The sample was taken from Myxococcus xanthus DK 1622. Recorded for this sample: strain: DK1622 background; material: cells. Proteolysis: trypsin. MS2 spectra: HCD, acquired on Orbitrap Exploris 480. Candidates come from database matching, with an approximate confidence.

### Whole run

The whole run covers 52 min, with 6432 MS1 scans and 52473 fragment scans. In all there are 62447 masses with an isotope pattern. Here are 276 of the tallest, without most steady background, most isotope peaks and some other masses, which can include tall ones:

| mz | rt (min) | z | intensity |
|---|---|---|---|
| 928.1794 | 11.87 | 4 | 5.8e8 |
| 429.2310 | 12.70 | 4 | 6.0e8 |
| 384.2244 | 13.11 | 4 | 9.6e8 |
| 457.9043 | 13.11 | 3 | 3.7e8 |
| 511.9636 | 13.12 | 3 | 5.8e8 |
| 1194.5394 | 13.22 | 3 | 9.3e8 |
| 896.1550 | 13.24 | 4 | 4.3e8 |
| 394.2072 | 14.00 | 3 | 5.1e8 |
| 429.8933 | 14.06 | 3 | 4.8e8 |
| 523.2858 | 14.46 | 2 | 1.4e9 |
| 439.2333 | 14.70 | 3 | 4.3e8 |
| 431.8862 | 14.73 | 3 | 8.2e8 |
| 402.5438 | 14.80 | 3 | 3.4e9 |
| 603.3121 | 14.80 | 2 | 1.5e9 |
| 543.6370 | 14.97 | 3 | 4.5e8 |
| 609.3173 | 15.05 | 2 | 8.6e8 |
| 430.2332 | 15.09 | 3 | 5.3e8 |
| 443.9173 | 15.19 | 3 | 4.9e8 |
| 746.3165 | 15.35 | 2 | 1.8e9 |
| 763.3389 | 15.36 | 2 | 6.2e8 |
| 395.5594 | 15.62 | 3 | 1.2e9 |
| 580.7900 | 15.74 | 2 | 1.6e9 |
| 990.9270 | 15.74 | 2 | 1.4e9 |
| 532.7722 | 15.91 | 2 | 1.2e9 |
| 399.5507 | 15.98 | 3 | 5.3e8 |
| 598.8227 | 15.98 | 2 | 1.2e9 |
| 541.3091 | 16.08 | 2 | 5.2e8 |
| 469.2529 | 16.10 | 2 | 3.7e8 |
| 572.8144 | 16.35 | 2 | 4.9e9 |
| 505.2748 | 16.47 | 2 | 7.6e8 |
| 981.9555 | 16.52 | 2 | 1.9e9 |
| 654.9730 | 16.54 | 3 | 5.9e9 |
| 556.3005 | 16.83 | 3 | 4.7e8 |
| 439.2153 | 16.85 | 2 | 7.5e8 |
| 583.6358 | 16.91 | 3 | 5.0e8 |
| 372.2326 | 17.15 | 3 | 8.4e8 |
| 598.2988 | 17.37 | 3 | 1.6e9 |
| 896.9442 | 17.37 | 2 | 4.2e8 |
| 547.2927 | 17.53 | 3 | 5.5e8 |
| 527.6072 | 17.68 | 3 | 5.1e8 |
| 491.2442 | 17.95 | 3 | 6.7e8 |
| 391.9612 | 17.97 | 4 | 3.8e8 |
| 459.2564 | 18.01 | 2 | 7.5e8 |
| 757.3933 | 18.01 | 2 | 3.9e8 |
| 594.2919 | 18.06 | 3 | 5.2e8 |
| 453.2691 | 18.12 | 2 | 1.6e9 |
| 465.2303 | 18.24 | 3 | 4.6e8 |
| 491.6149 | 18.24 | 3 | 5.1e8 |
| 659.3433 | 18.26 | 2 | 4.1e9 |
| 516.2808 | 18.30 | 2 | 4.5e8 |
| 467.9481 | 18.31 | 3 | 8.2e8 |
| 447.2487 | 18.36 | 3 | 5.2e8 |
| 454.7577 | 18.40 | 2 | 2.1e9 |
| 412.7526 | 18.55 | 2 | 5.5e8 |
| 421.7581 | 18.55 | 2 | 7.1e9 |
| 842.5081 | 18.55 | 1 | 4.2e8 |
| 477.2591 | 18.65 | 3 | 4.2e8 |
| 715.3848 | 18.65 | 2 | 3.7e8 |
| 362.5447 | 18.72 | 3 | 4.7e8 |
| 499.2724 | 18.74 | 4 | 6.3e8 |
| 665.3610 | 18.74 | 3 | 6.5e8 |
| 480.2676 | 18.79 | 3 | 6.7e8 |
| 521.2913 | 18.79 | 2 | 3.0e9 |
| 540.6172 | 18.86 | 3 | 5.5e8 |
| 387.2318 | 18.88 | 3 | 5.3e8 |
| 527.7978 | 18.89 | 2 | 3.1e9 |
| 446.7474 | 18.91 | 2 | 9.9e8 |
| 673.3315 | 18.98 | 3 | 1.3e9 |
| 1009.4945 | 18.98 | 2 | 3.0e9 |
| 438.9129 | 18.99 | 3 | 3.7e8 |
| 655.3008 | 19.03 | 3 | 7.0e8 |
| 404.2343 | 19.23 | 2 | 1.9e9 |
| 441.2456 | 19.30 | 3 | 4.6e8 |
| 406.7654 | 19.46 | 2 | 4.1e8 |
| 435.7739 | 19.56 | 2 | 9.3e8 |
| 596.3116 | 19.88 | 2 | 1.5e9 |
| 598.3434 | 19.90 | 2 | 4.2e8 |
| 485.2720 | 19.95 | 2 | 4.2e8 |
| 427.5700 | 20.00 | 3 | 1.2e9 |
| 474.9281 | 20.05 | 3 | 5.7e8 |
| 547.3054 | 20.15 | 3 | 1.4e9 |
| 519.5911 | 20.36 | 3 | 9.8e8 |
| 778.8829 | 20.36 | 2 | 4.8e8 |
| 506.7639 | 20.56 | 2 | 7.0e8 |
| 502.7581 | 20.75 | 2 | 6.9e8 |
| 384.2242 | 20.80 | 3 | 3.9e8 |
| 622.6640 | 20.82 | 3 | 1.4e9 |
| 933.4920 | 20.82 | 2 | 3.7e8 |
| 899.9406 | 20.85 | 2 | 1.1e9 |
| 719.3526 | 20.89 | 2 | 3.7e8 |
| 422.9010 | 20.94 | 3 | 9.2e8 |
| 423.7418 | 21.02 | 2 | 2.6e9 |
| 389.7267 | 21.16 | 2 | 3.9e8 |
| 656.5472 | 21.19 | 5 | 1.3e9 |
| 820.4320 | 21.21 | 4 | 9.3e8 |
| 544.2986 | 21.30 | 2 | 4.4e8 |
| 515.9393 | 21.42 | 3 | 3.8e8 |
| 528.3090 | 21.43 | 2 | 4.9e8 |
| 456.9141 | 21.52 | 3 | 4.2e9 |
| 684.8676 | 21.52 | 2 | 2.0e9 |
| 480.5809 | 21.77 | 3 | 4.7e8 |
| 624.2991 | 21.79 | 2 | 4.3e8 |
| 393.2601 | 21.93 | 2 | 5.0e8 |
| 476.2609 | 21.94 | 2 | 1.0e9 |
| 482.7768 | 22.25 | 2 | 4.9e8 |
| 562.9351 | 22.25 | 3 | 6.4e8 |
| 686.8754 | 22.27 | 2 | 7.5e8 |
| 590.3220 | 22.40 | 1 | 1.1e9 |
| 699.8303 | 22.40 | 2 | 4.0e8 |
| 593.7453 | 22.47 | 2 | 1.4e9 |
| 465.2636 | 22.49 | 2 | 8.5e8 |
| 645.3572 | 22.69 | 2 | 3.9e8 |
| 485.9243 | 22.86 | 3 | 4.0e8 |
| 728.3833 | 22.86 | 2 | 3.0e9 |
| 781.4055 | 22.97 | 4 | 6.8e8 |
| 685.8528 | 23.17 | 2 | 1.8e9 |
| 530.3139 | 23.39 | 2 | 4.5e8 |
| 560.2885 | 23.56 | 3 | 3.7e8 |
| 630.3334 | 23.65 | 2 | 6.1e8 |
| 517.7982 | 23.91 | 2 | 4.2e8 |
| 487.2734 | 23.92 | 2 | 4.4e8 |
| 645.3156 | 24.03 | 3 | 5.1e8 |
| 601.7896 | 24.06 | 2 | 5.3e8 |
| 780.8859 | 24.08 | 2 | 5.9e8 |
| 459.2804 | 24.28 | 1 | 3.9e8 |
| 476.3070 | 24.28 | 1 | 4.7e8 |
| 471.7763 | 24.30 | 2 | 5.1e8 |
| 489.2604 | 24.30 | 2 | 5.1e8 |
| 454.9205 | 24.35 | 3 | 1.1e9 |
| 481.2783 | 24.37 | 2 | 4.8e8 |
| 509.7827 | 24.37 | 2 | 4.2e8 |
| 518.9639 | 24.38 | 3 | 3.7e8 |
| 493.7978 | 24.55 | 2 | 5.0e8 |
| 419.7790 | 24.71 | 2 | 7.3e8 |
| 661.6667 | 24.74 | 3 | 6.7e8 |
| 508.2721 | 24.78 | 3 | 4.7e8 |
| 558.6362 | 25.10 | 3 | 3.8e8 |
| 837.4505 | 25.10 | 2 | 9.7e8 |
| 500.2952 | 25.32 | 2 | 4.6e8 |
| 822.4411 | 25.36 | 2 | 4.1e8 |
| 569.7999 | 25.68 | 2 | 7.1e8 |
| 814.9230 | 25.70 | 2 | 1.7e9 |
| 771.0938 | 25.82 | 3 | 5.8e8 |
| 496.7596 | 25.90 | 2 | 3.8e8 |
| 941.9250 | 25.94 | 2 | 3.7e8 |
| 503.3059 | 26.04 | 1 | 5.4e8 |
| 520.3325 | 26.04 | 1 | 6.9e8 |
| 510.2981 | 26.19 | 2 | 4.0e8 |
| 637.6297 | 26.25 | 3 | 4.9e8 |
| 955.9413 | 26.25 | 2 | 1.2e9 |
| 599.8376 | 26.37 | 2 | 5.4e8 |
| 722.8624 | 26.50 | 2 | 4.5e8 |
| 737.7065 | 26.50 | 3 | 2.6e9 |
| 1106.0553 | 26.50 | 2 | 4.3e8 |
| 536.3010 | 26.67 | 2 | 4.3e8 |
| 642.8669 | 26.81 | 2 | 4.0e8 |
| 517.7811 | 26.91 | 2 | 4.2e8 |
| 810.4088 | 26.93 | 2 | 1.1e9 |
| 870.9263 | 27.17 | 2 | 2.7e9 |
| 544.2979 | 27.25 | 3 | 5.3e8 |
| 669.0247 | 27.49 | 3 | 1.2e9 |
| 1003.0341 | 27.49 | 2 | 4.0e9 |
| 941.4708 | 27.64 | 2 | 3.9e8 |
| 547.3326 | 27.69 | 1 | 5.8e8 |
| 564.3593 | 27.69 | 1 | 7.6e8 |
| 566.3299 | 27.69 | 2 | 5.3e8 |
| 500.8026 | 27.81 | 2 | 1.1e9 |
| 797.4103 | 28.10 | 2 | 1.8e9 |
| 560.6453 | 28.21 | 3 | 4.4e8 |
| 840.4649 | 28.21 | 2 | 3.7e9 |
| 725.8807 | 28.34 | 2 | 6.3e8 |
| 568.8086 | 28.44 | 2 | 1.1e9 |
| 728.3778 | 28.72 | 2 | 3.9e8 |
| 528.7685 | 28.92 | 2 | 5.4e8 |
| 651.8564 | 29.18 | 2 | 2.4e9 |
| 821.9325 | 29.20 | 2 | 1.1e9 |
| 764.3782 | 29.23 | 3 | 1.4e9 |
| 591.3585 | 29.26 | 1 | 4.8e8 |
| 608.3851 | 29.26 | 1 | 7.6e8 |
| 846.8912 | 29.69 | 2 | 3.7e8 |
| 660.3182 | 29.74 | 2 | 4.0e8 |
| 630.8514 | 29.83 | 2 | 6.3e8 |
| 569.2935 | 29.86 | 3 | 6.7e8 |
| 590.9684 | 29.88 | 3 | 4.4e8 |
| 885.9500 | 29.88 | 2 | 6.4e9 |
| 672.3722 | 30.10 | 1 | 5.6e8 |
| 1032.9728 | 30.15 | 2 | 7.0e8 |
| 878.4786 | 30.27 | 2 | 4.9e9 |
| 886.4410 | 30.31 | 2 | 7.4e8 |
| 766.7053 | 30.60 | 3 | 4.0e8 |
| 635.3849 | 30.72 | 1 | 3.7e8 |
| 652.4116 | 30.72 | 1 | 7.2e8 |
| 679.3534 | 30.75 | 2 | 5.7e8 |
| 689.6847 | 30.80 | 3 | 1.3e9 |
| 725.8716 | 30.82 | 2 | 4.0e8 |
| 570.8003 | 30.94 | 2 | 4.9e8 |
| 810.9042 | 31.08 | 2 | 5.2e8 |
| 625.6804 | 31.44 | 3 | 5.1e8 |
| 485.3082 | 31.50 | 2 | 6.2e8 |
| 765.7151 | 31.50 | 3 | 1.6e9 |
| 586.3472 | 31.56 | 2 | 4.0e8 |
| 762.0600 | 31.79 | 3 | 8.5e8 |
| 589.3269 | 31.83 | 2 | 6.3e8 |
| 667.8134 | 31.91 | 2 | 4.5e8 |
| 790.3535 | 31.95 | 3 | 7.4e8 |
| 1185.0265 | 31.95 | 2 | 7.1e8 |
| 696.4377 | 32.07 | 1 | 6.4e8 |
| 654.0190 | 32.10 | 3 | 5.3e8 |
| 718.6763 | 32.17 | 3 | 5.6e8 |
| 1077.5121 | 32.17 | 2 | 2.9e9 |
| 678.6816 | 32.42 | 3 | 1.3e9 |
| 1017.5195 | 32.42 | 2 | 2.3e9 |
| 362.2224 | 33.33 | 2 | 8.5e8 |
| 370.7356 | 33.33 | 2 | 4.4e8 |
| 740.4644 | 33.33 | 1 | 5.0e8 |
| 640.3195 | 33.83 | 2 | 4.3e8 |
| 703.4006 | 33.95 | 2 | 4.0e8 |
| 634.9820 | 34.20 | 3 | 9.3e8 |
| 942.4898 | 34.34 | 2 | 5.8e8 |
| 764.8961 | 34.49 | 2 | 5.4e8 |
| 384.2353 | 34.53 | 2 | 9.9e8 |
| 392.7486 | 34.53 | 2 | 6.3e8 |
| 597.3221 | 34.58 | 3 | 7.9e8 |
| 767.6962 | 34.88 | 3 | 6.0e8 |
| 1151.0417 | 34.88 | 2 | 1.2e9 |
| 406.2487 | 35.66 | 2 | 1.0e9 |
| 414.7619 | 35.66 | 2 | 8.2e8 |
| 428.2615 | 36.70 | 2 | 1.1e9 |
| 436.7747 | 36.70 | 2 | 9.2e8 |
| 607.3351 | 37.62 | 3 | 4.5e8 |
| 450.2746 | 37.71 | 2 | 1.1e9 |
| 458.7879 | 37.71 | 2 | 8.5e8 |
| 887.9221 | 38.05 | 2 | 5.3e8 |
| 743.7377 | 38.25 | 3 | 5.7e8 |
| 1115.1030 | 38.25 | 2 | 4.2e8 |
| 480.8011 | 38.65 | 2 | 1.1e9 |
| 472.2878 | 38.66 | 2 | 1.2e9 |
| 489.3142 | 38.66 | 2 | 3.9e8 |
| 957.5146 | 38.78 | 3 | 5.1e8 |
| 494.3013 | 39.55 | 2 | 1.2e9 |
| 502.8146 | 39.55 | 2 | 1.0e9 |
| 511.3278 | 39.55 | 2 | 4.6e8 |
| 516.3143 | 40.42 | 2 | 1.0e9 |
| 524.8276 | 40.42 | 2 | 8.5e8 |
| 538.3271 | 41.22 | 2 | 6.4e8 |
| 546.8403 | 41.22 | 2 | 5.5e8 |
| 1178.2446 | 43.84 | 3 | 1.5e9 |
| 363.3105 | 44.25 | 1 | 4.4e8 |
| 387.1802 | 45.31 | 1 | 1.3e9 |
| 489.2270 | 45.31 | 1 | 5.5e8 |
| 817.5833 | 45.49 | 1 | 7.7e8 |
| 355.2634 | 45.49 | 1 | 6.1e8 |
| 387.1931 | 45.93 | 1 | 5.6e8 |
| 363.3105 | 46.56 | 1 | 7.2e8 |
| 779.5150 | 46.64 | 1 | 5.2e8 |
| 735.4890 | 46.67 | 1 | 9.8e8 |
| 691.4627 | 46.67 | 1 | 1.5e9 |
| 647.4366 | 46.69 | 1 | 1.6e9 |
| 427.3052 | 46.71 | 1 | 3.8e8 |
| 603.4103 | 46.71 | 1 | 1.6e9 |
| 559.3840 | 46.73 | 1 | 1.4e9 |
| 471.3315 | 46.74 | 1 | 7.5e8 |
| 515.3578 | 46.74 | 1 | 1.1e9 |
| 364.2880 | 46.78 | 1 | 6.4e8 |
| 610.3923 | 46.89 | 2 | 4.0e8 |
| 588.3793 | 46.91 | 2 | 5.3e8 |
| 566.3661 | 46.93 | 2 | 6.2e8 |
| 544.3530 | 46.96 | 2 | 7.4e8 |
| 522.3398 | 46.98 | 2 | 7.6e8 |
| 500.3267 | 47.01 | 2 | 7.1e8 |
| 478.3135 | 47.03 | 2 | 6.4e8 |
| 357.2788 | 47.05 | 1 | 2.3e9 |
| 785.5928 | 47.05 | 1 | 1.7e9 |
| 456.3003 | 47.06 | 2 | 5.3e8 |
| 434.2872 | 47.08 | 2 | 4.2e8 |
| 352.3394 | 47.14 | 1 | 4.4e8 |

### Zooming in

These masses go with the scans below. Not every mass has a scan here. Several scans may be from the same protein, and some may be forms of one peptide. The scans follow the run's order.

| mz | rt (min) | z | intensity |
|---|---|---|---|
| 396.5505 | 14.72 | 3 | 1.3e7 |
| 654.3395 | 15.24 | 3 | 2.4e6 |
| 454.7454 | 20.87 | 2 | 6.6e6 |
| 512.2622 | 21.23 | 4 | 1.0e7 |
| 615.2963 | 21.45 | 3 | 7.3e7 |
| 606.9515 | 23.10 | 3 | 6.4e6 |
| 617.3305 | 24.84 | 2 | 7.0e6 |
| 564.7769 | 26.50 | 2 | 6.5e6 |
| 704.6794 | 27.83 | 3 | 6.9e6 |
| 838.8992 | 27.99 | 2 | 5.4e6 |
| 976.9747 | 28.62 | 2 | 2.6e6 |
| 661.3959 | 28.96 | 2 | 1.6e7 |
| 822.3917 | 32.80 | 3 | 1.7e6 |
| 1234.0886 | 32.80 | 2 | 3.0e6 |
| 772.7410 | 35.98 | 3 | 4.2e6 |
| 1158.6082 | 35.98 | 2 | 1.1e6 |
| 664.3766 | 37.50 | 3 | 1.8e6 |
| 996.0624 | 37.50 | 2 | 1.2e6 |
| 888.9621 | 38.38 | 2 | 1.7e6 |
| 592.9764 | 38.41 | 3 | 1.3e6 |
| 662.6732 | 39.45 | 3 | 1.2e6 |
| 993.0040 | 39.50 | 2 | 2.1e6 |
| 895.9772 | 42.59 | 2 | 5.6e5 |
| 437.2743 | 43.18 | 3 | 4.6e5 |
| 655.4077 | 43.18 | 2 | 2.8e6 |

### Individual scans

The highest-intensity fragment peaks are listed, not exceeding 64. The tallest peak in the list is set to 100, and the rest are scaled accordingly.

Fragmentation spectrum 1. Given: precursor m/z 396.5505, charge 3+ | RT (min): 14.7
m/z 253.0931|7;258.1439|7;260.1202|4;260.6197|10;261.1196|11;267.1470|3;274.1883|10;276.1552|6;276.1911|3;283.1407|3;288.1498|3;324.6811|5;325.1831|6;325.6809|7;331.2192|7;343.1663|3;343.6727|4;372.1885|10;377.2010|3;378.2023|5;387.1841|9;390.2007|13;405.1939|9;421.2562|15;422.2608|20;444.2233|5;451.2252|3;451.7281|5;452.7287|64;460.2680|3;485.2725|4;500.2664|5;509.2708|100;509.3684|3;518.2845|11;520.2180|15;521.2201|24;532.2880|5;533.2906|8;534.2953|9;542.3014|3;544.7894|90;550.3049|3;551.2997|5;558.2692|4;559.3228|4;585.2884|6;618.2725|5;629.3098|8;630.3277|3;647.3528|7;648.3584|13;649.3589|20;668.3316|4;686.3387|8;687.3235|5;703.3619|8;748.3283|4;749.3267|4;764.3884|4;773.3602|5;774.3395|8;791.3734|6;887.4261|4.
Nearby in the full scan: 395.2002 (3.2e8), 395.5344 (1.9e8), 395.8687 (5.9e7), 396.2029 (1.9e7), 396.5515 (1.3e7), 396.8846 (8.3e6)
What each peak is:
509.2708,y8 2+
544.7894,y9 2+
452.7287,y7 2+
387.1841,y6-H2O 2+
774.3395,y6-NH3
331.2192,y2
791.3734,y6
444.2233,y7-NH3 2+
773.3602,y6-H2O
500.2664,y8-H2O 2+
887.4261,y7-NH3
558.2692,y4-NH3
288.1498,y4 2+
460.2680,y3
Sequence: VAILSEDERR
Reliability: very high, 99%
From: Non-ribosomal peptide synthetase/polyketide synthase (MXAN_3779, Q1D5W2)

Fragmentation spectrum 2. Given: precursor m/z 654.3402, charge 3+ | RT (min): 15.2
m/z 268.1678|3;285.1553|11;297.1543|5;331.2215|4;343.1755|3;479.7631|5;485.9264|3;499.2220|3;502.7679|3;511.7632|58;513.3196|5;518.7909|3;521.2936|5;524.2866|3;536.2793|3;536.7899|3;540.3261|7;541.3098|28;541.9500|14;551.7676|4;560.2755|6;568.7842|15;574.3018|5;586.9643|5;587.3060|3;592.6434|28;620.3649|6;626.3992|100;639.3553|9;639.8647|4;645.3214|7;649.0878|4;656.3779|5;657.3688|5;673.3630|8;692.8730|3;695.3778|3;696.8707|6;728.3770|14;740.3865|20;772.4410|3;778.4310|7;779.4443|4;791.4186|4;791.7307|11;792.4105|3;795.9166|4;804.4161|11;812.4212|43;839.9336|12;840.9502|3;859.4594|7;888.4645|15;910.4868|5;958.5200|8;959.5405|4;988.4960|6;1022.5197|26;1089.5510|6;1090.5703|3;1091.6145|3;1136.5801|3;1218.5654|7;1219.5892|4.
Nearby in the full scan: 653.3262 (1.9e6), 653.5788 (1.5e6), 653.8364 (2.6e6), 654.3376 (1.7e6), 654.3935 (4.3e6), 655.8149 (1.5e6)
What each peak is:
592.6434,y17 3+
740.3865,y14 2+
888.4645,y17 2+
839.9336,y16 2+
804.4161,y15 2+
639.3553,y12 2+
696.8707,y13 2+
331.2215,y2
518.7909,y9 2+
Sequence: NAPAQSDAAVPALTHADRR
Reliability: high, 90%
From: Non-ribosomal peptide synthetase/polyketide synthase (MXAN_3779, Q1D5W2)
Probably co-isolated: VANPM(+15.99)SAVTSSVK (2+, m/z 653.84): b3 285.1553, y5 521.2936, y6 620.3649, y8 778.4310, y10 1022.5197

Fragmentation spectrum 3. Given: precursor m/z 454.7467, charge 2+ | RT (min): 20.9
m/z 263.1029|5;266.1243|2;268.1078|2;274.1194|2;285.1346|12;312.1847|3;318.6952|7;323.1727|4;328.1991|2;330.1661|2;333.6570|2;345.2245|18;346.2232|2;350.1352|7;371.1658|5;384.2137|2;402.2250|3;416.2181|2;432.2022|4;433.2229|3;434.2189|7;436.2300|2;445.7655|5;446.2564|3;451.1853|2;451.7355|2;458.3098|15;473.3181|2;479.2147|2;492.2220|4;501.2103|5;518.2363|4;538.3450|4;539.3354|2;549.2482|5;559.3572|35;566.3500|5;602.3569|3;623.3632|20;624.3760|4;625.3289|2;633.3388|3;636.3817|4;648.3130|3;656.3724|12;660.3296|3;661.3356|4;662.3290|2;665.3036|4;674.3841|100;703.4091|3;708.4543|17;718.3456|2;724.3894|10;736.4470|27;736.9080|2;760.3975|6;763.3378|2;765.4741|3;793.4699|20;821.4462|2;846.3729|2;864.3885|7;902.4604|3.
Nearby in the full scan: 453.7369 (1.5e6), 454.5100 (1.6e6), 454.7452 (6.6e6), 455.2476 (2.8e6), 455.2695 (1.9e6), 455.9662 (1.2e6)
What each peak is:
674.3841,y6
559.3572,y5
345.2245,y3
458.3098,y4
656.3724,y6-H2O
350.1352,b3
263.1029,FD internal
402.2250,y7-H2O 2+
451.1853,b4
821.4462,y7
330.1661,DTL internal
328.1991,y3-NH3
Sequence: SFDTLVAR
Reliability: very high, 99%
From: Non-ribosomal peptide synthetase/polyketide synthase (MXAN_3779, Q1D5W2)

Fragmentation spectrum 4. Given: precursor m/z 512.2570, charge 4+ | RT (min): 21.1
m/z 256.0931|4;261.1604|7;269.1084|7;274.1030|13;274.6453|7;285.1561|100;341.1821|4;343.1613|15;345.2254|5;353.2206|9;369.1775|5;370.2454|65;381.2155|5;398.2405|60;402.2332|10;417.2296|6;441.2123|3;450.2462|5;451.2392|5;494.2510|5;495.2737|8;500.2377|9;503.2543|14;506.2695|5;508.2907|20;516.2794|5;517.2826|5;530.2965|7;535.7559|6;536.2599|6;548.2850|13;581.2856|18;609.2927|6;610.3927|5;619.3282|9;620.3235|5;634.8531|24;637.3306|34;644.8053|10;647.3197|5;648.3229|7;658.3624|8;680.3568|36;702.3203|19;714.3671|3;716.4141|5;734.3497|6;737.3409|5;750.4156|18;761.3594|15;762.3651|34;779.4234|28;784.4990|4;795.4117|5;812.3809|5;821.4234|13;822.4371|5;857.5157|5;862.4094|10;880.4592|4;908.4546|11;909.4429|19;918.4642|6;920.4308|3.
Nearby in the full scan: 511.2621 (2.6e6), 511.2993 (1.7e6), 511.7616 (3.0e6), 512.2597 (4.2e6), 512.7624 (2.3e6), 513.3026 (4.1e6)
What each peak is:
702.3203,y12 2+
548.2850,y4
862.4094,y7
644.8053,y11 2+
619.3282,y5
500.2377,y8 2+
530.2965,b5
648.3229,b12-NH3 2+
274.6453,y4 2+
609.2927,y10 2+
536.2599,y9 2+ isotope
535.7559,y9 2+
734.3497,y6
Sequence: VKSQSLDAFAHQDAPFER
Reliability: high, 90%
From: Non-ribosomal peptide synthetase/polyketide synthase (MXAN_3779, Q1D5W2)

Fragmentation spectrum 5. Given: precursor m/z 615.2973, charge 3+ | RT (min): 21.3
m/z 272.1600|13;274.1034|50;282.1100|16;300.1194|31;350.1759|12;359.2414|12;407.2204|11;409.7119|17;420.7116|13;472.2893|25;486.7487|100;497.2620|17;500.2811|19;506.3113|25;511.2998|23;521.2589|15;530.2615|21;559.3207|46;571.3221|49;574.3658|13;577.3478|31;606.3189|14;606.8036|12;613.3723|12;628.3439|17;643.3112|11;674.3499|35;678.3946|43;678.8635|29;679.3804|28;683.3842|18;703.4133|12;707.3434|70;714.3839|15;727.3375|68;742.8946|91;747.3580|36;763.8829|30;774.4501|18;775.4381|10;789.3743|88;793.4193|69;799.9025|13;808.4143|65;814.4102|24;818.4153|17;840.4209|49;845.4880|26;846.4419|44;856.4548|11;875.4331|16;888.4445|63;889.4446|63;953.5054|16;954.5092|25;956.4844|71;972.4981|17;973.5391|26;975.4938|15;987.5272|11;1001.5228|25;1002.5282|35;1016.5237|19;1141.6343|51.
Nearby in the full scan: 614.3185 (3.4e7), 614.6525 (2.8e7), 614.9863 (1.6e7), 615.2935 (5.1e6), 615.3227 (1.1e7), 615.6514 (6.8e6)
What each peak is:
707.3434,y12 2+
300.1194,b3-H2O
763.8829,y13 2+
814.4102,y14 2+
500.2811,y4
497.2620,y8 2+
975.4938,y8-H2O
613.3723,y5
856.4548,y7
643.3112,y10 2+
Sequence: DTTLGAYEHQDLPVER
Reliability: high, 90%
From: Non-ribosomal peptide synthetase/polyketide synthase (MXAN_3779, Q1D5W2)
Probably co-isolated: STHSTNVLLVDDSPTVR (3+, m/z 614.32): y4 472.2893, y5 559.3207, y6 674.3499, b7 727.3375, y7 789.3743, b8 840.4209, y8 888.4445, b9 953.5054, y9 1001.5228

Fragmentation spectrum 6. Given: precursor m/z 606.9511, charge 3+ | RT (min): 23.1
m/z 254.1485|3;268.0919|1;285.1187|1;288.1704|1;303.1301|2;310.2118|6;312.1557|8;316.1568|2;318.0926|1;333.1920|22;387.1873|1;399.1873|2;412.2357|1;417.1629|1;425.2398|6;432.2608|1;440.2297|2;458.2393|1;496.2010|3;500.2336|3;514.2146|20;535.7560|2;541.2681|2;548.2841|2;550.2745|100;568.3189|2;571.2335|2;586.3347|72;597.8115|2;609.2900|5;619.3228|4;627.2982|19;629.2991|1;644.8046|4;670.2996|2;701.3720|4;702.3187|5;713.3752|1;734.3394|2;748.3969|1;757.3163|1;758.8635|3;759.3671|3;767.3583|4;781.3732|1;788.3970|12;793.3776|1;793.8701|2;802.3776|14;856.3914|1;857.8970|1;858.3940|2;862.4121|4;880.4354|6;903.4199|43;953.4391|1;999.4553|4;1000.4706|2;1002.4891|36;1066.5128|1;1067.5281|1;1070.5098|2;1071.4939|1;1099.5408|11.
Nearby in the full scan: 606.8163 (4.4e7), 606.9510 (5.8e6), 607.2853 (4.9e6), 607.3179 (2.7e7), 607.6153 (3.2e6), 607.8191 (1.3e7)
Relative to scan 4, this peptide measures about 227.17 Da lighter. The peaks in common include that scan's y5, y6, y7, y8 2+, y9 2+, y10 2+, y11 2+ and y12 2+. Shifted by that mass: that scan's b5 to 303.1301 (b3 here).
What each peak is:
514.2146,b5-NH3
802.3776,y14 2+
702.3187,y12 2+
609.2900,y10 2+
644.8046,y11 2+
619.3228,y5
999.4553,y8
862.4121,y7
759.3671,y13 2+ isotope
500.2336,y8 2+
758.8635,y13 2+
858.3940,y15-NH3 2+ isotope
734.3394,y6
548.2841,y4
535.7560,y9 2+
1070.5098,y9
793.8701,y14-NH3 2+
399.1873,b4-NH3
303.1301,b3
793.3776,y14-H2O 2+
857.8970,y15-NH3 2+
285.1187,b3-H2O
Sequence: SQSLDAFAHQDAPFER
Reliability: very high, 99%
From: Non-ribosomal peptide synthetase/polyketide synthase (MXAN_3779, Q1D5W2)
Probably co-isolated: LPVDSDPGVWK (2+, m/z 606.82): b3 310.2118, y2 333.1920, b4 425.2398, y3 432.2608, y5 586.3347, b6 627.2982, b8 781.3732, y7 788.3970, y8 903.4199, y9 1002.4891, y10 1099.5408

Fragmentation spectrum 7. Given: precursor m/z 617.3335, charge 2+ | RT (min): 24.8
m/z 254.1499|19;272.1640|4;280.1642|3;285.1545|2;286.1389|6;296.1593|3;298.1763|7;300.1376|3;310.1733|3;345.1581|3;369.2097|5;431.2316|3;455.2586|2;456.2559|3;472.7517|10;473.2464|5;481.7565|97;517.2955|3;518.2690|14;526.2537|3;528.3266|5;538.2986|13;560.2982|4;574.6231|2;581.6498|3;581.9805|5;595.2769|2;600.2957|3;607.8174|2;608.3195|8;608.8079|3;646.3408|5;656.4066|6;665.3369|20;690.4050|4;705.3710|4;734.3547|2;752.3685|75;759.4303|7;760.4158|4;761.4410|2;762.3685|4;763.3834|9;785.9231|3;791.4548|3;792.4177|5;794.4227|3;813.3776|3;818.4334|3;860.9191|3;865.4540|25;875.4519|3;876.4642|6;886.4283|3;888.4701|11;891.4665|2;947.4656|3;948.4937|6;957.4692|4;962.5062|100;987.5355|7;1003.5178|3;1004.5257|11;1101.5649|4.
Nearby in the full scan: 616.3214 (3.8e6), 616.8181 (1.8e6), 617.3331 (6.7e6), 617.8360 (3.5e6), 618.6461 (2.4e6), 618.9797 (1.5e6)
What each peak is:
962.5062,y8
481.7565,y8 2+
752.3685,y6
865.4540,y7
665.3369,y5
254.1499,b3-H2O
518.2690,y4
538.2986,y9 2+
472.7517,y8-H2O 2+
298.1763,SLP internal
473.2464,y8-NH3 2+
369.2097,b4
272.1640,b3
431.2316,y3
280.1642,SLP-H2O internal
734.3547,y6-H2O
Sequence: ASLPLSFSQQR
Reliability: very high, 99%
From: Non-ribosomal peptide synthetase/polyketide synthase (MXAN_3779, Q1D5W2)

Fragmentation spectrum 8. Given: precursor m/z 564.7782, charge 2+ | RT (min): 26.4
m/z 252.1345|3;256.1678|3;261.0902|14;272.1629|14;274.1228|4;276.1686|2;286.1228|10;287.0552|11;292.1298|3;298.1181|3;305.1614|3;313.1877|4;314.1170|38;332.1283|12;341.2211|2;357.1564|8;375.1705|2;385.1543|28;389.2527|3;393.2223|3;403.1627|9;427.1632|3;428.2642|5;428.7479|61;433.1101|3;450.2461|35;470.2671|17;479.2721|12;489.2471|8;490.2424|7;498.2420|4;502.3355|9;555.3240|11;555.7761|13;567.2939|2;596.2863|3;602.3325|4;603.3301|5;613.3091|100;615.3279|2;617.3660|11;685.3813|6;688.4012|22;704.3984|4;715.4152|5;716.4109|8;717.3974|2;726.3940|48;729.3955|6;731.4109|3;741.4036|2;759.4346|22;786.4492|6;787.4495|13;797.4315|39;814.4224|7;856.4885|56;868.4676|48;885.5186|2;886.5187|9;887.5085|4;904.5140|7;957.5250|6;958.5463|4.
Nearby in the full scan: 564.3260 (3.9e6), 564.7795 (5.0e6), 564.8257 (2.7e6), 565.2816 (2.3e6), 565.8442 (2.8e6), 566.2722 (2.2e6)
What each peak is:
613.3091,y5
726.3940,y6
868.4676,y8
797.4315,y7
314.1170,b3-H2O
450.2461,y4
385.1543,b4-H2O
261.0902,b2
555.7761,parent-H2O 2+
332.1283,b3
403.1627,b4
274.1228,MAA internal
498.2420,b5-H2O
256.1678,AAI internal
393.2223,y3
596.2863,y5-NH3
305.1614,y2-NH3
292.1298,YGA internal
375.1705,a4
Sequence: EMAAIYGAFR
Reliability: very high, 99%
From: Non-ribosomal peptide synthetase/polyketide synthase (MXAN_3779, Q1D5W2)

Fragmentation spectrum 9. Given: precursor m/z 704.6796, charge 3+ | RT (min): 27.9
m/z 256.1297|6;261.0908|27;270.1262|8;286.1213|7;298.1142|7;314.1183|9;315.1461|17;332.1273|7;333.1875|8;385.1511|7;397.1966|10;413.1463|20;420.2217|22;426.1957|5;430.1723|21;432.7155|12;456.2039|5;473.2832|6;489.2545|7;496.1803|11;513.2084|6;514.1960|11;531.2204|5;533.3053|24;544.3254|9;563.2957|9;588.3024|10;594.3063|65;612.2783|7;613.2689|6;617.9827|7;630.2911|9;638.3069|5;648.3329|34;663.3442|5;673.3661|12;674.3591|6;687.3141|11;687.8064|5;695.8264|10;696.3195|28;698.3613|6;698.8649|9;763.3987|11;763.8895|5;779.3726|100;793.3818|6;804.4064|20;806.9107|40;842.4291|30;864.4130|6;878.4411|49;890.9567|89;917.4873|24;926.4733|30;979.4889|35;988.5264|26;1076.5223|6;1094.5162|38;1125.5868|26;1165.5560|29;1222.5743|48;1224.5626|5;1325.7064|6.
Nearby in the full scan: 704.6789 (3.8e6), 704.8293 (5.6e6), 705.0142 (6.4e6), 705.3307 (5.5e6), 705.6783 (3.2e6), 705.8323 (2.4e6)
What each peak is:
890.9567,y17 2+
594.3063,y17 3+
806.9107,y15 2+
842.4291,y16 2+
926.4733,y18 2+
261.0908,b2
1125.5868,y10
988.5264,y9
917.4873,y8
804.4064,y7
673.3661,y6
763.3987,y14 2+
563.2957,y10 2+
544.3254,y5
314.1183,b3-H2O
332.1273,b3
617.9827,y18 3+
1325.7064,y12
256.1297,PAS internal
473.2832,y4
Sequence: EMAPASEASIHALMEAQVAR
Reliability: high, 90%
Not ruled out: EMAPASEGTIHALMEAQVAR [very low, 10%]
From: Non-ribosomal peptide synthetase/polyketide synthase (MXAN_3779, Q1D5W2)
Probably co-isolated: WGADTVMDLSTGR (2+, m/z 704.83): b3 315.1461, y3 333.1875, y4 420.2217, b4 430.1723, b5 531.2204, y5 533.3053, b6 630.2911, y6 648.3329, y7 779.3726, y8 878.4411, y9 979.4889, y10 1094.5162, y11 1165.5560, y12 1222.5743

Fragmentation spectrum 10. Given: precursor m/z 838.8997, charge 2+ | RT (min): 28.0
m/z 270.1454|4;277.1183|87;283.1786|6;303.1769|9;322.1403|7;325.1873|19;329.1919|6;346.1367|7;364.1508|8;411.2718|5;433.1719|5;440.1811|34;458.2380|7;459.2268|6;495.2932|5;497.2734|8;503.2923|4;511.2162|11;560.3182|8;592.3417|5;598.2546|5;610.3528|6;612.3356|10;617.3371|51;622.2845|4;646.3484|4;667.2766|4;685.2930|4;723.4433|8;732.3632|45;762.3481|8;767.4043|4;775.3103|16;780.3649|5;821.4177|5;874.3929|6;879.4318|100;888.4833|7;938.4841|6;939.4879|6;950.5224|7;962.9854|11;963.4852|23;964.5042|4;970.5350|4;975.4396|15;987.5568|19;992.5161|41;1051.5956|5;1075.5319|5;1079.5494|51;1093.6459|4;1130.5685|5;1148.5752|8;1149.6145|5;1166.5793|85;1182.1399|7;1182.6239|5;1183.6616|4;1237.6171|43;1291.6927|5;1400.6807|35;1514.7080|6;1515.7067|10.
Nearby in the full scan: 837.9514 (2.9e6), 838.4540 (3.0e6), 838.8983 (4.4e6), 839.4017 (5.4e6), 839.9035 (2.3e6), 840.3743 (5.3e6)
What each peak is:
879.4318,y8
277.1183,b2
1166.5793,y11
1079.5494,y10
617.3371,y6
732.3632,y7
1237.6171,y12
992.5161,y9
1400.6807,y13
440.1811,b3
511.2162,b4
303.1769,y2
1148.5752,y11-H2O
364.1508,EYA internal
560.3182,y5
346.1367,EYA-H2O internal
322.1403,YAS internal
598.2546,b5
667.2766,b6-H2O
503.2923,y4
Sequence: FEYASSLFDGGTVQR
Reliability: very high, 99%
From: Non-ribosomal peptide synthetase/polyketide synthase (MXAN_3779, Q1D5W2)

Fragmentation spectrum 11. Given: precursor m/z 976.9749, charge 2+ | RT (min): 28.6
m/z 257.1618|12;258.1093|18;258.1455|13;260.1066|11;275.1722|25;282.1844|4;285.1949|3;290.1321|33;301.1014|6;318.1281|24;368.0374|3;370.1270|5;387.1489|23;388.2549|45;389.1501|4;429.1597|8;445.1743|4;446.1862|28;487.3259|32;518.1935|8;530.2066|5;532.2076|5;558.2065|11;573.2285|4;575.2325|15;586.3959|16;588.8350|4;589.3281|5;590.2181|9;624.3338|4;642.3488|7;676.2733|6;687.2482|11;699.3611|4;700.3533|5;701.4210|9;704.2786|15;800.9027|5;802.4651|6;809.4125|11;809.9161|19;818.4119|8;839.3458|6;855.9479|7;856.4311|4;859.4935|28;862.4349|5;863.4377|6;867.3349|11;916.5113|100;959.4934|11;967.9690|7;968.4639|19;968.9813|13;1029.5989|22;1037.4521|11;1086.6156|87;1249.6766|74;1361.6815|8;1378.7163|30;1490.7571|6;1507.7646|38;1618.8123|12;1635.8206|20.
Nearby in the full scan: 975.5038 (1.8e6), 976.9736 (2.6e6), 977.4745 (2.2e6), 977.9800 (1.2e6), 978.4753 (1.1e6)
What each peak is:
916.5113,y9
1086.6156,y11
1249.6766,y12
388.2549,y3
1507.7646,y14
290.1321,a2
487.3259,y4
1378.7163,y13
859.4935,y8
446.1862,b3
275.1722,y2
318.1281,b2
387.1489,QEE internal
1029.5989,y10
1635.8206,y15
968.4639,parent-NH3 2+
809.9161,y15-NH3 2+
258.1093,QE internal
586.3959,y5
704.2786,b5
575.2325,b4
258.1455,y2-NH3
257.1618,y2-H2O
1618.8123,y15-NH3
687.2482,b5-NH3
558.2065,b4-NH3
260.1066,MQ internal
867.3349,b6
809.4125,y15-H2O 2+
1037.4521,b8
701.4210,y6
818.4119,y15 2+
429.1597,b3-NH3
518.1935,MQEE internal
1361.6815,y13-NH3
967.9690,parent-H2O 2+
1490.7571,y14-NH3
802.4651,y7
839.3458,a6
676.2733,a5
389.1501,MQE internal
Sequence: WMQEEYGLGGTDVVLQK
Reliability: very high, 99%
From: Non-ribosomal peptide synthetase/polyketide synthase (MXAN_3779, Q1D5W2)

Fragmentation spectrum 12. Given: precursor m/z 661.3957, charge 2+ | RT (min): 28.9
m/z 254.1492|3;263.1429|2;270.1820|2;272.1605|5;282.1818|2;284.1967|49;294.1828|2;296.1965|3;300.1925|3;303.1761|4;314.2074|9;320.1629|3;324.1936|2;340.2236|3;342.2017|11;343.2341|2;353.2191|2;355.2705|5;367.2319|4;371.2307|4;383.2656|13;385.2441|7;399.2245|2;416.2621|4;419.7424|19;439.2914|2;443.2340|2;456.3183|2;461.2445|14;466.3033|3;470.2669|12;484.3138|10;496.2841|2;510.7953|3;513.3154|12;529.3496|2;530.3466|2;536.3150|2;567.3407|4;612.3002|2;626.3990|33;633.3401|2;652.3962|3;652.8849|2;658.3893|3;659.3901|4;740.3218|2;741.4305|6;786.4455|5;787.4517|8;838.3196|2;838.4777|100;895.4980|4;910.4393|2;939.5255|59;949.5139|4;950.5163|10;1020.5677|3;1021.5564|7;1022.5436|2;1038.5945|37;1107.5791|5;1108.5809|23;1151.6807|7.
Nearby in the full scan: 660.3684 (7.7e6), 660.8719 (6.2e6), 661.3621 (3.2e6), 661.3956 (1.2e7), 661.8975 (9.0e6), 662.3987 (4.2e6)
What each peak is:
838.4777,y7
939.5255,y8
284.1967,b3
1038.5945,y9
626.3990,y5
419.7424,y7 2+
383.2656,b4
513.3154,y4
470.2669,y8 2+
484.3138,b5
314.2074,IVT internal
1151.6807,y10
741.4305,y6
355.2705,a4
303.1761,y2
567.3407,y10-H2O 2+
416.2621,y3
296.1965,IVT-H2O internal
510.7953,y9-H2O 2+
652.3962,parent-H2O 2+
466.3033,b5-H2O
456.3183,a5
652.8849,parent-NH3 2+
496.2841,y4-NH3
Sequence: AVIVTPDLPLQR
Reliability: very high, 99%
From: Non-ribosomal peptide synthetase/polyketide synthase (MXAN_3779, Q1D5W2)
Probably co-isolated: VLSAYQELLAGR (2+, m/z 660.37): b3 300.1925, b4 371.2307, y5 529.3496, y6 658.3893, y7 786.4455, y8 949.5139, y10 1107.5791

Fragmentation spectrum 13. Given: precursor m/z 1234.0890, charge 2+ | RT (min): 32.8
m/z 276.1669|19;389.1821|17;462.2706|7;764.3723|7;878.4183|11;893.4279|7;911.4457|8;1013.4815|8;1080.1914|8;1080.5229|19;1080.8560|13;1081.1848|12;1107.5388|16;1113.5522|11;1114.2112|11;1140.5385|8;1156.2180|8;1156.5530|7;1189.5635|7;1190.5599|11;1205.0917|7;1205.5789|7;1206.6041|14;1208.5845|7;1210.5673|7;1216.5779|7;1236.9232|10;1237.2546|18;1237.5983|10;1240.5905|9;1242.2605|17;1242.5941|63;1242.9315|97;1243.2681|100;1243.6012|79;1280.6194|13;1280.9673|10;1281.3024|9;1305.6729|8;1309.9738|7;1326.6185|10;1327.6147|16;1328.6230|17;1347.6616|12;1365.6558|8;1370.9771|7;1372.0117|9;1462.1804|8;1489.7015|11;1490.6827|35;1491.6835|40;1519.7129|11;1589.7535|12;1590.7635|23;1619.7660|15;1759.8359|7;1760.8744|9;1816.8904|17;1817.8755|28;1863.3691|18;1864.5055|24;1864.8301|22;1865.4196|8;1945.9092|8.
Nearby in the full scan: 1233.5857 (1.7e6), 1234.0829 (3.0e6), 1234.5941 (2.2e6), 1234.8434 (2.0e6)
What each peak is:
1328.6230,b13 isotope
1327.6147,b13
1489.7015,y13
1326.6185,y12
Sequence: ATEGYQGGLVYSTDLFESATAER selected as M+2
Reliability: low, 60%
From: Non-ribosomal peptide synthetase/polyketide synthase (MXAN_3779, Q1D5W2), if the peptide is right

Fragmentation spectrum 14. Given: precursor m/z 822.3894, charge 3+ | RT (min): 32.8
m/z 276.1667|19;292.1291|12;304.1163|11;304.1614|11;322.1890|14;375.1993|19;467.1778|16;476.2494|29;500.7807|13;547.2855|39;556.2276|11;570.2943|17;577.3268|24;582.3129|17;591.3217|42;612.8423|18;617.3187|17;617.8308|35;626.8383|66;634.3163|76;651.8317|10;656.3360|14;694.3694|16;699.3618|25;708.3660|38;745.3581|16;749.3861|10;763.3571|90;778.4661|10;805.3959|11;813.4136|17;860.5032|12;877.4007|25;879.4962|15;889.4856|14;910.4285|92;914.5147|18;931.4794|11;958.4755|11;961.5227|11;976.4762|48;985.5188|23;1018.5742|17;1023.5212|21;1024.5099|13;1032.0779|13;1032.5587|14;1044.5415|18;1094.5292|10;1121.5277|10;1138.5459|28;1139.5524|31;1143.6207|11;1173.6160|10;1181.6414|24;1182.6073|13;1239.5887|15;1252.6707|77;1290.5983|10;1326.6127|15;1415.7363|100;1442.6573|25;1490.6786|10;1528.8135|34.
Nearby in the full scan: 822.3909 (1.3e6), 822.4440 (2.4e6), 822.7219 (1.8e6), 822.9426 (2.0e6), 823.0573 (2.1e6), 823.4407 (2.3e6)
What each peak is:
910.4285,y8
763.3571,y7
634.3163,y6
976.4762,b10
547.2855,y5
1139.5524,b11
476.2494,y4
1138.5459,y10
1442.6573,b14
877.4007,b9
1023.5212,y9
375.1993,y3
745.3581,y13 2+
467.1778,YSTD internal
1326.6127,y12
1239.5887,y11
958.4755,b10-H2O
304.1163,STD internal
304.1614,y2
1121.5277,b11-H2O
Sequence: ATEGYQGGLVYSTDLFESATAER
Reliability: very high, 99%
From: Non-ribosomal peptide synthetase/polyketide synthase (MXAN_3779, Q1D5W2)

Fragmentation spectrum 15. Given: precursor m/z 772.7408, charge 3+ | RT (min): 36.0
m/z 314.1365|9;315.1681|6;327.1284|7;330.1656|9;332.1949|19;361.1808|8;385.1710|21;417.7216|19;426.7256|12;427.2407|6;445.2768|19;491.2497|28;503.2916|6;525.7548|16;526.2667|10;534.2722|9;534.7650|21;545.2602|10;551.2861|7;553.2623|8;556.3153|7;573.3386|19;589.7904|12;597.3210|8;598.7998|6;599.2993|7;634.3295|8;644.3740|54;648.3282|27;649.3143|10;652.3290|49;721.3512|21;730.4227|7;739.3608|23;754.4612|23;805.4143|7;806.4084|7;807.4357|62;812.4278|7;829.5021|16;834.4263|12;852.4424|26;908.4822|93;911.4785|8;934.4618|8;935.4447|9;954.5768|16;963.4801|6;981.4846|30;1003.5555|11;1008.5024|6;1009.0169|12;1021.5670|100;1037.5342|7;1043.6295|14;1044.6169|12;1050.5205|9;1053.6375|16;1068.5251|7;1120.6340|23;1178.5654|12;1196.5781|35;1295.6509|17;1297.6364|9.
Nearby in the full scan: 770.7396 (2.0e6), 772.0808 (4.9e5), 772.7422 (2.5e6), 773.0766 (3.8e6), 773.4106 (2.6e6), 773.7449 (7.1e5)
What each peak is:
1021.5670,y9
908.4822,y8
807.4357,y7
644.3740,y6
652.3290,b7
1196.5781,b12
981.4846,b10
852.4424,b9
739.3608,b8
1120.6340,y10
385.1710,b4
721.3512,b8-H2O
573.3386,y5
332.1949,y3
445.2768,y4
1295.6509,b13
1178.5654,b12-H2O
834.4263,b9-H2O
1003.5555,y9-H2O
1050.5205,b11-H2O
330.1656,SLE internal
314.1365,b3
553.2623,b6
597.3210,PAVSLE internal
1068.5251,b11
551.2861,PDAPAV internal
556.3153,y5-NH3
315.1681,y3-NH3
963.4801,b10-H2O
Sequence: TPDAPAVSLESQVLTYAQLNAK
Reliability: very high, 98%
From: Non-ribosomal peptide synthetase/polyketide synthase (MXAN_3779, Q1D5W2)

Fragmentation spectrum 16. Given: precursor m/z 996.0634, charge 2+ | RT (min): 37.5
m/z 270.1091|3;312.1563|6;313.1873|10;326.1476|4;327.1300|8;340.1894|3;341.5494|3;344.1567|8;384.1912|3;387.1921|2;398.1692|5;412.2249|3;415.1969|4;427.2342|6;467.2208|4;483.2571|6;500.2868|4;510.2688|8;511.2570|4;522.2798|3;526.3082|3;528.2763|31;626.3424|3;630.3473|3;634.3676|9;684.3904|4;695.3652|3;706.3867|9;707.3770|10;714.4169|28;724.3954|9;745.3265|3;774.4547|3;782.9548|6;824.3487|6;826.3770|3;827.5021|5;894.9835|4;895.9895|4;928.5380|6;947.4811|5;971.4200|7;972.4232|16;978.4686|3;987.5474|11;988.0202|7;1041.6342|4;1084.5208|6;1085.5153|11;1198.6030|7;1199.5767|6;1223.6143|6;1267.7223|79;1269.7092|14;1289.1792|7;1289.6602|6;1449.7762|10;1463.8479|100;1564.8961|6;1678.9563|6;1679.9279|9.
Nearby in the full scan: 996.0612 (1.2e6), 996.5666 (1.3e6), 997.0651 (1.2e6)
What each peak is:
1463.8479,y13
1267.7223,y11
528.2763,b5
714.4169,y6
987.5474,parent-NH3 2+
313.1873,b3
707.3770,b7-NH3
706.3867,b7-H2O
634.3676,y11 2+
724.3954,b7
344.1567,QNT internal
510.2688,b5-H2O
427.2342,b4
1678.9563,y15
928.5380,y8
1564.8961,y14
782.9548,y14 2+
827.5021,y7
511.2570,b5-NH3
894.9835,y16-H2O 2+
500.2868,a5
326.1476,QNT-H2O internal
1041.6342,y9
340.1894,PEL internal
Sequence: ALQNTPVPELTLPELSLR
Reliability: high, 90%
From: Non-ribosomal peptide synthetase/polyketide synthase (MXAN_3779, Q1D5W2)

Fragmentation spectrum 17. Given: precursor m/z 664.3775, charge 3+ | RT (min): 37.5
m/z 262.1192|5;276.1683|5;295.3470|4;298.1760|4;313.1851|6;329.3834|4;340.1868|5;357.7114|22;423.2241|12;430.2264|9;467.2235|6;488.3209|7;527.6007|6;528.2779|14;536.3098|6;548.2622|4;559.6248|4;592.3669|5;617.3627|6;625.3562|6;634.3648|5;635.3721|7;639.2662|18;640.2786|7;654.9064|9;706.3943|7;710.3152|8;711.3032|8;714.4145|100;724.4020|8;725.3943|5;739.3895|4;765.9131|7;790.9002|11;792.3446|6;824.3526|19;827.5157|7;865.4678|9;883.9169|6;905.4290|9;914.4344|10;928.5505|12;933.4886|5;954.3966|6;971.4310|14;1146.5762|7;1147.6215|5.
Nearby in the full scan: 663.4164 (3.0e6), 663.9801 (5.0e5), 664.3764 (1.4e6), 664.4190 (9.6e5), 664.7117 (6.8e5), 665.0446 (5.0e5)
Same neutral mass as scan 16, at another charge and at about the same time. Shared peaks include that scan's b3, b5, b7, y6, y8 and y11 2+.
What each peak is:
714.4145,y6
357.7114,y6 2+
528.2779,b5
423.2241,PVPE internal
928.5505,y8
724.4020,b7
488.3209,y4
706.3943,b7-H2O
625.3562,y11-H2O 2+
617.3627,y5
313.1851,b3
536.3098,PVPEL internal
634.3648,y11 2+
340.1868,PEL internal
298.1760,TPV internal
Sequence: ALQNTPVPELTLPELSLR
Reliability: high, 90%
From: Non-ribosomal peptide synthetase/polyketide synthase (MXAN_3779, Q1D5W2)

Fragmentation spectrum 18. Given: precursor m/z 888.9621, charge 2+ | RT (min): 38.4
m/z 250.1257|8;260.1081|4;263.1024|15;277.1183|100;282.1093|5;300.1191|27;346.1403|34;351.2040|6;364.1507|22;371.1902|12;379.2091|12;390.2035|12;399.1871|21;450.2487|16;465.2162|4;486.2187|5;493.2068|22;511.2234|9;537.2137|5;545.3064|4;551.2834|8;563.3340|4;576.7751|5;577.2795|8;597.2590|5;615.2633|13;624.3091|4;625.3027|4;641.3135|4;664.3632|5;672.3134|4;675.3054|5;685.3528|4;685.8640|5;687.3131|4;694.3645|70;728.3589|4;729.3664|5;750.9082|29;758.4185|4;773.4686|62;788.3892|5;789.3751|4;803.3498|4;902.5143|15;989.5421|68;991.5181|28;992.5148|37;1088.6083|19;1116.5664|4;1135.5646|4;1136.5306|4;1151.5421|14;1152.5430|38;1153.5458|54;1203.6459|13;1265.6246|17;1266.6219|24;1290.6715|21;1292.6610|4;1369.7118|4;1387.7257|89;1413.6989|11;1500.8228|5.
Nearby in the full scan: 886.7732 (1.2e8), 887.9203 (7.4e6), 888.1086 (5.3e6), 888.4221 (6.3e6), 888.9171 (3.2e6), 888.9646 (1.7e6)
What each peak is:
277.1183,b2
1387.7257,y13
694.3645,y13 2+
989.5421,y9
773.4686,y7
750.9082,y14 2+
300.1191,PSD internal
1290.6715,y12
399.1871,PSDV internal
1088.6083,y10
450.2487,y4
902.5143,y8
615.2633,PSDVSE internal
1203.6459,y11
379.2091,y3
390.2035,b3
1500.8228,y14
282.1093,PSD-H2O internal
788.3892,b7
685.8640,y13-NH3 2+
486.2187,PSDVS internal
563.3340,y5
1369.7118,y13-H2O
685.3528,y13-H2O 2+
Sequence: FELPSDVSEPLLAFGR
Reliability: very high, 99%
From: Non-ribosomal peptide synthetase/polyketide synthase (MXAN_3779, Q1D5W2)
Probably co-isolated: DFTFIC(+57.02)PTEIAEFGK (2+, m/z 887.92): b2 263.1024, y3 351.2040, b3 364.1507, b4 511.2234, y5 551.2834, b5 624.3091, y6 664.3632, y9 991.5181, y10 1151.5421

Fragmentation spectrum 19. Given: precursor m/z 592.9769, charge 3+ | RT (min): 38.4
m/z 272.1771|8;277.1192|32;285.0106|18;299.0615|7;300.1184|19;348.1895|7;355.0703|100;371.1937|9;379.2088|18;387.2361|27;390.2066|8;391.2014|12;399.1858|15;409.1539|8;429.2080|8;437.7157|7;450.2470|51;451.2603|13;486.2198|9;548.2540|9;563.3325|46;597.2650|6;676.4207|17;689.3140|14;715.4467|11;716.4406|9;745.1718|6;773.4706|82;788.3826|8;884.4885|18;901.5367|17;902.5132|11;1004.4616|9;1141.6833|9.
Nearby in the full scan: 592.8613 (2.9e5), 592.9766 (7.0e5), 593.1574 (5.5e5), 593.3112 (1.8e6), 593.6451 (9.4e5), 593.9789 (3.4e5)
Same neutral mass as scan 18, at another charge and at about the same time. Recurring here: that scan's b2, b3, b7, y3, y4, y5, y7 and y8.
What each peak is:
773.4706,y7
450.2470,y4
563.3325,y5
277.1192,b2
387.2361,y7 2+
300.1184,PSD internal
884.4885,y8-H2O
379.2088,y3
676.4207,y6
399.1858,PSDV internal
689.3140,b6
902.5132,y8
486.2198,PSDVS internal
1004.4616,b9
788.3826,b7
390.2066,b3
Sequence: FELPSDVSEPLLAFGR
Reliability: very high, 99%
From: Non-ribosomal peptide synthetase/polyketide synthase (MXAN_3779, Q1D5W2)

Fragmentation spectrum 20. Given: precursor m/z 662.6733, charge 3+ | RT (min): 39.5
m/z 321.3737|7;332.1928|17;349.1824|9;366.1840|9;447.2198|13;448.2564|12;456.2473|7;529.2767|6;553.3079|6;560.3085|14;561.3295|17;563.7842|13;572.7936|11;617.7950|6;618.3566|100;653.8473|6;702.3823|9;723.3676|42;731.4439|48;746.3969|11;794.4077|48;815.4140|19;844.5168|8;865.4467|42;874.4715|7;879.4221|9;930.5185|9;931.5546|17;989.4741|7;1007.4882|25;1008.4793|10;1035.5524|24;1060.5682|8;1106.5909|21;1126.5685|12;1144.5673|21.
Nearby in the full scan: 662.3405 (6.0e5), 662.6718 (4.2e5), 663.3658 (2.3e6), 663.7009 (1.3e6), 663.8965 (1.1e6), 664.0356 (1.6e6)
What each peak is:
794.4077,y7
723.3676,y6
865.4467,y8
1007.4882,b10
1035.5524,y10
1106.5909,y11
332.1928,y3
560.3085,y5
447.2198,y4
879.4221,b8
702.3823,y14 2+
366.1840,b3
989.4741,b10-H2O
653.8473,y13 2+
Sequence: AFFESPTVAGLAAYLDGQK selected as M+1
Reliability: very high, 99%
From: Non-ribosomal peptide synthetase/polyketide synthase (MXAN_3779, Q1D5W2)

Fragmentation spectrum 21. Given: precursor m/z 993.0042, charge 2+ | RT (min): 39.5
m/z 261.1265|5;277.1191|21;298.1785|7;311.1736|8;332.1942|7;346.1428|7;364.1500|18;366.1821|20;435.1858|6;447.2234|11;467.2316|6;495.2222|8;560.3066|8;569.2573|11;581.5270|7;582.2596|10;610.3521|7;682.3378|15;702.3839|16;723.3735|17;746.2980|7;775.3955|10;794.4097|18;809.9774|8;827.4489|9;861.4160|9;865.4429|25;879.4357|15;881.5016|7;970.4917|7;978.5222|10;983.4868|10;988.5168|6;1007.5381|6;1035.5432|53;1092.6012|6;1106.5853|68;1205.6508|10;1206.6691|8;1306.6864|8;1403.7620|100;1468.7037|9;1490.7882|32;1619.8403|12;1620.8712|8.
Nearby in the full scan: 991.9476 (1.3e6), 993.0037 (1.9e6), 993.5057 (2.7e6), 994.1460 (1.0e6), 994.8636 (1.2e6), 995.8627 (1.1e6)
What each peak is:
1403.7620,y14
1106.5853,y11
1035.5432,y10
1490.7882,y15
865.4429,y8
277.1191,FE internal
366.1821,b3
794.4097,y7
364.1500,FES internal
723.3735,y6
702.3839,y14 2+
879.4357,b8
1619.8403,y16
447.2234,y4
582.2596,b5
978.5222,y9
1205.6508,y12
861.4160,b8-H2O
560.3066,y5
1306.6864,y13
495.2222,b4
346.1428,FES-H2O internal
332.1942,y3
298.1785,PTV internal
467.2316,a4
Sequence: AFFESPTVAGLAAYLDGQK
Reliability: very high, 99%
From: Non-ribosomal peptide synthetase/polyketide synthase (MXAN_3779, Q1D5W2)

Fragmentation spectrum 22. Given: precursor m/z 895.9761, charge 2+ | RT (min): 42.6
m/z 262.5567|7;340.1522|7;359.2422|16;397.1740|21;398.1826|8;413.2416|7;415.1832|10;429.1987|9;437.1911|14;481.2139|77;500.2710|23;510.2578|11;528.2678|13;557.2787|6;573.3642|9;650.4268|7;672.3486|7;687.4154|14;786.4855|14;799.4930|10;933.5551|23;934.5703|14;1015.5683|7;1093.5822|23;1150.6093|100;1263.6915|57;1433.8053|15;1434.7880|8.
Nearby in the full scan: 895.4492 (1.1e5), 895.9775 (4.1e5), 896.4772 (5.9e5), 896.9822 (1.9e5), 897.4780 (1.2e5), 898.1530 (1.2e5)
What each peak is:
1150.6093,y10
1263.6915,y11
500.2710,a5
933.5551,y8
1093.5822,y9
397.1740,b4-H2O
359.2422,y3
1433.8053,y13
687.4154,y6
786.4855,y7
528.2678,b5
510.2578,b5-H2O
415.1832,b4
340.1522,b3-H2O
413.2416,EGLL internal
Sequence: EVEGLLGC(+57.02)FVNTLALR
Reliability: very high, 99%
From: Non-ribosomal peptide synthetase/polyketide synthase (MXAN_3779, Q1D5W2)

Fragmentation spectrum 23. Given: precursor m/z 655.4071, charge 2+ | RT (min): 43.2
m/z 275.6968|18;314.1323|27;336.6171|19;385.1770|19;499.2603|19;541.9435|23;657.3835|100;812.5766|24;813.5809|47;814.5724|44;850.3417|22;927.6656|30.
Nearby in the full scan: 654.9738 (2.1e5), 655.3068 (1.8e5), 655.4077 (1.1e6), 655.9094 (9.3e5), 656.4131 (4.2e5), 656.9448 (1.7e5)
What each peak is:
314.1323,b3
812.5766,y8
385.1770,b4
Sequence: TPDAIVAVLAVLK
Reliability: high, 90%
From: Non-ribosomal peptide synthetase/polyketide synthase (MXAN_3779, Q1D5W2)

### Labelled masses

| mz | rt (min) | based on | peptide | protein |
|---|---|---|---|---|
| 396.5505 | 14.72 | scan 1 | VAILSEDERR | Non-ribosomal peptide synthetase/polyketide synthase (Q1D5W2) |
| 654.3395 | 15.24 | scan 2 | NAPAQSDAAVPALTHADRR | Non-ribosomal peptide synthetase/polyketide synthase (Q1D5W2) |
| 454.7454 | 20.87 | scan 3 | SFDTLVAR | Non-ribosomal peptide synthetase/polyketide synthase (Q1D5W2) |
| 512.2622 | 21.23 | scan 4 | VKSQSLDAFAHQDAPFER | Non-ribosomal peptide synthetase/polyketide synthase (Q1D5W2) |
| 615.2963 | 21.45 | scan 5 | DTTLGAYEHQDLPVER | Non-ribosomal peptide synthetase/polyketide synthase (Q1D5W2) |
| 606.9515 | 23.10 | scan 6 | SQSLDAFAHQDAPFER | Non-ribosomal peptide synthetase/polyketide synthase (Q1D5W2) |
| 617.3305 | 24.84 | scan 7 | ASLPLSFSQQR | Non-ribosomal peptide synthetase/polyketide synthase (Q1D5W2) |
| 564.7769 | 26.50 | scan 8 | EMAAIYGAFR | Non-ribosomal peptide synthetase/polyketide synthase (Q1D5W2) |
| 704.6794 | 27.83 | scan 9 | EMAPASEASIHALMEAQVAR | Non-ribosomal peptide synthetase/polyketide synthase (Q1D5W2) |
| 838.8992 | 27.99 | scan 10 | FEYASSLFDGGTVQR | Non-ribosomal peptide synthetase/polyketide synthase (Q1D5W2) |
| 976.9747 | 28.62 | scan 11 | WMQEEYGLGGTDVVLQK | Non-ribosomal peptide synthetase/polyketide synthase (Q1D5W2) |
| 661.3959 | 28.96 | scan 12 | AVIVTPDLPLQR | Non-ribosomal peptide synthetase/polyketide synthase (Q1D5W2) |
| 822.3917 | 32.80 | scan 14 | ATEGYQGGLVYSTDLFESATAER | Non-ribosomal peptide synthetase/polyketide synthase (Q1D5W2) |
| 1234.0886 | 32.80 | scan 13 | ATEGYQGGLVYSTDLFESATAER selected as M+2 (uncertain) | Non-ribosomal peptide synthetase/polyketide synthase (Q1D5W2), if the peptide is right |
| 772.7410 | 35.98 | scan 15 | TPDAPAVSLESQVLTYAQLNAK | Non-ribosomal peptide synthetase/polyketide synthase (Q1D5W2) |
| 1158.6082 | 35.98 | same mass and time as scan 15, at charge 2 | TPDAPAVSLESQVLTYAQLNAK | Non-ribosomal peptide synthetase/polyketide synthase (Q1D5W2) |
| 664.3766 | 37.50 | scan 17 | ALQNTPVPELTLPELSLR | Non-ribosomal peptide synthetase/polyketide synthase (Q1D5W2) |
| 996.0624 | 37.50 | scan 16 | ALQNTPVPELTLPELSLR | Non-ribosomal peptide synthetase/polyketide synthase (Q1D5W2) |
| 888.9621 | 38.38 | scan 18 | FELPSDVSEPLLAFGR | Non-ribosomal peptide synthetase/polyketide synthase (Q1D5W2) |
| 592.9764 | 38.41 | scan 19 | FELPSDVSEPLLAFGR | Non-ribosomal peptide synthetase/polyketide synthase (Q1D5W2) |
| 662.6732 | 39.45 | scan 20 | AFFESPTVAGLAAYLDGQK selected as M+1 | Non-ribosomal peptide synthetase/polyketide synthase (Q1D5W2) |
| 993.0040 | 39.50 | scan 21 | AFFESPTVAGLAAYLDGQK | Non-ribosomal peptide synthetase/polyketide synthase (Q1D5W2) |
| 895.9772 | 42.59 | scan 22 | EVEGLLGC(+57.02)FVNTLALR | Non-ribosomal peptide synthetase/polyketide synthase (Q1D5W2) |
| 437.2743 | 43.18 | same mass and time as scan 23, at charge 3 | TPDAIVAVLAVLK | Non-ribosomal peptide synthetase/polyketide synthase (Q1D5W2) |
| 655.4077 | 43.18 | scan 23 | TPDAIVAVLAVLK | Non-ribosomal peptide synthetase/polyketide synthase (Q1D5W2) |

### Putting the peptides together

- Scans 1, 2, 3, 4, 5, 6, 7, 8, 9, 10, 11, 12, 14, 15, 16, 17, 18, 19, 20, 21, 22 and 23: 19 peptides of Non-ribosomal peptide synthetase/polyketide synthase (MXAN_3779, Q1D5W2). These scans cover residues 8929-8944, 8984-8999, 9015-9032, 9099-9113, 9124-9145, 9155-9174, 9336-9352, 9729-9777, 9812-9819, 9918-9927, 10084-10099, 10121-10138, 10158-10180, 10236-10257 and 10283-10295 of its 14274 residues. Scan 13 may belong here too.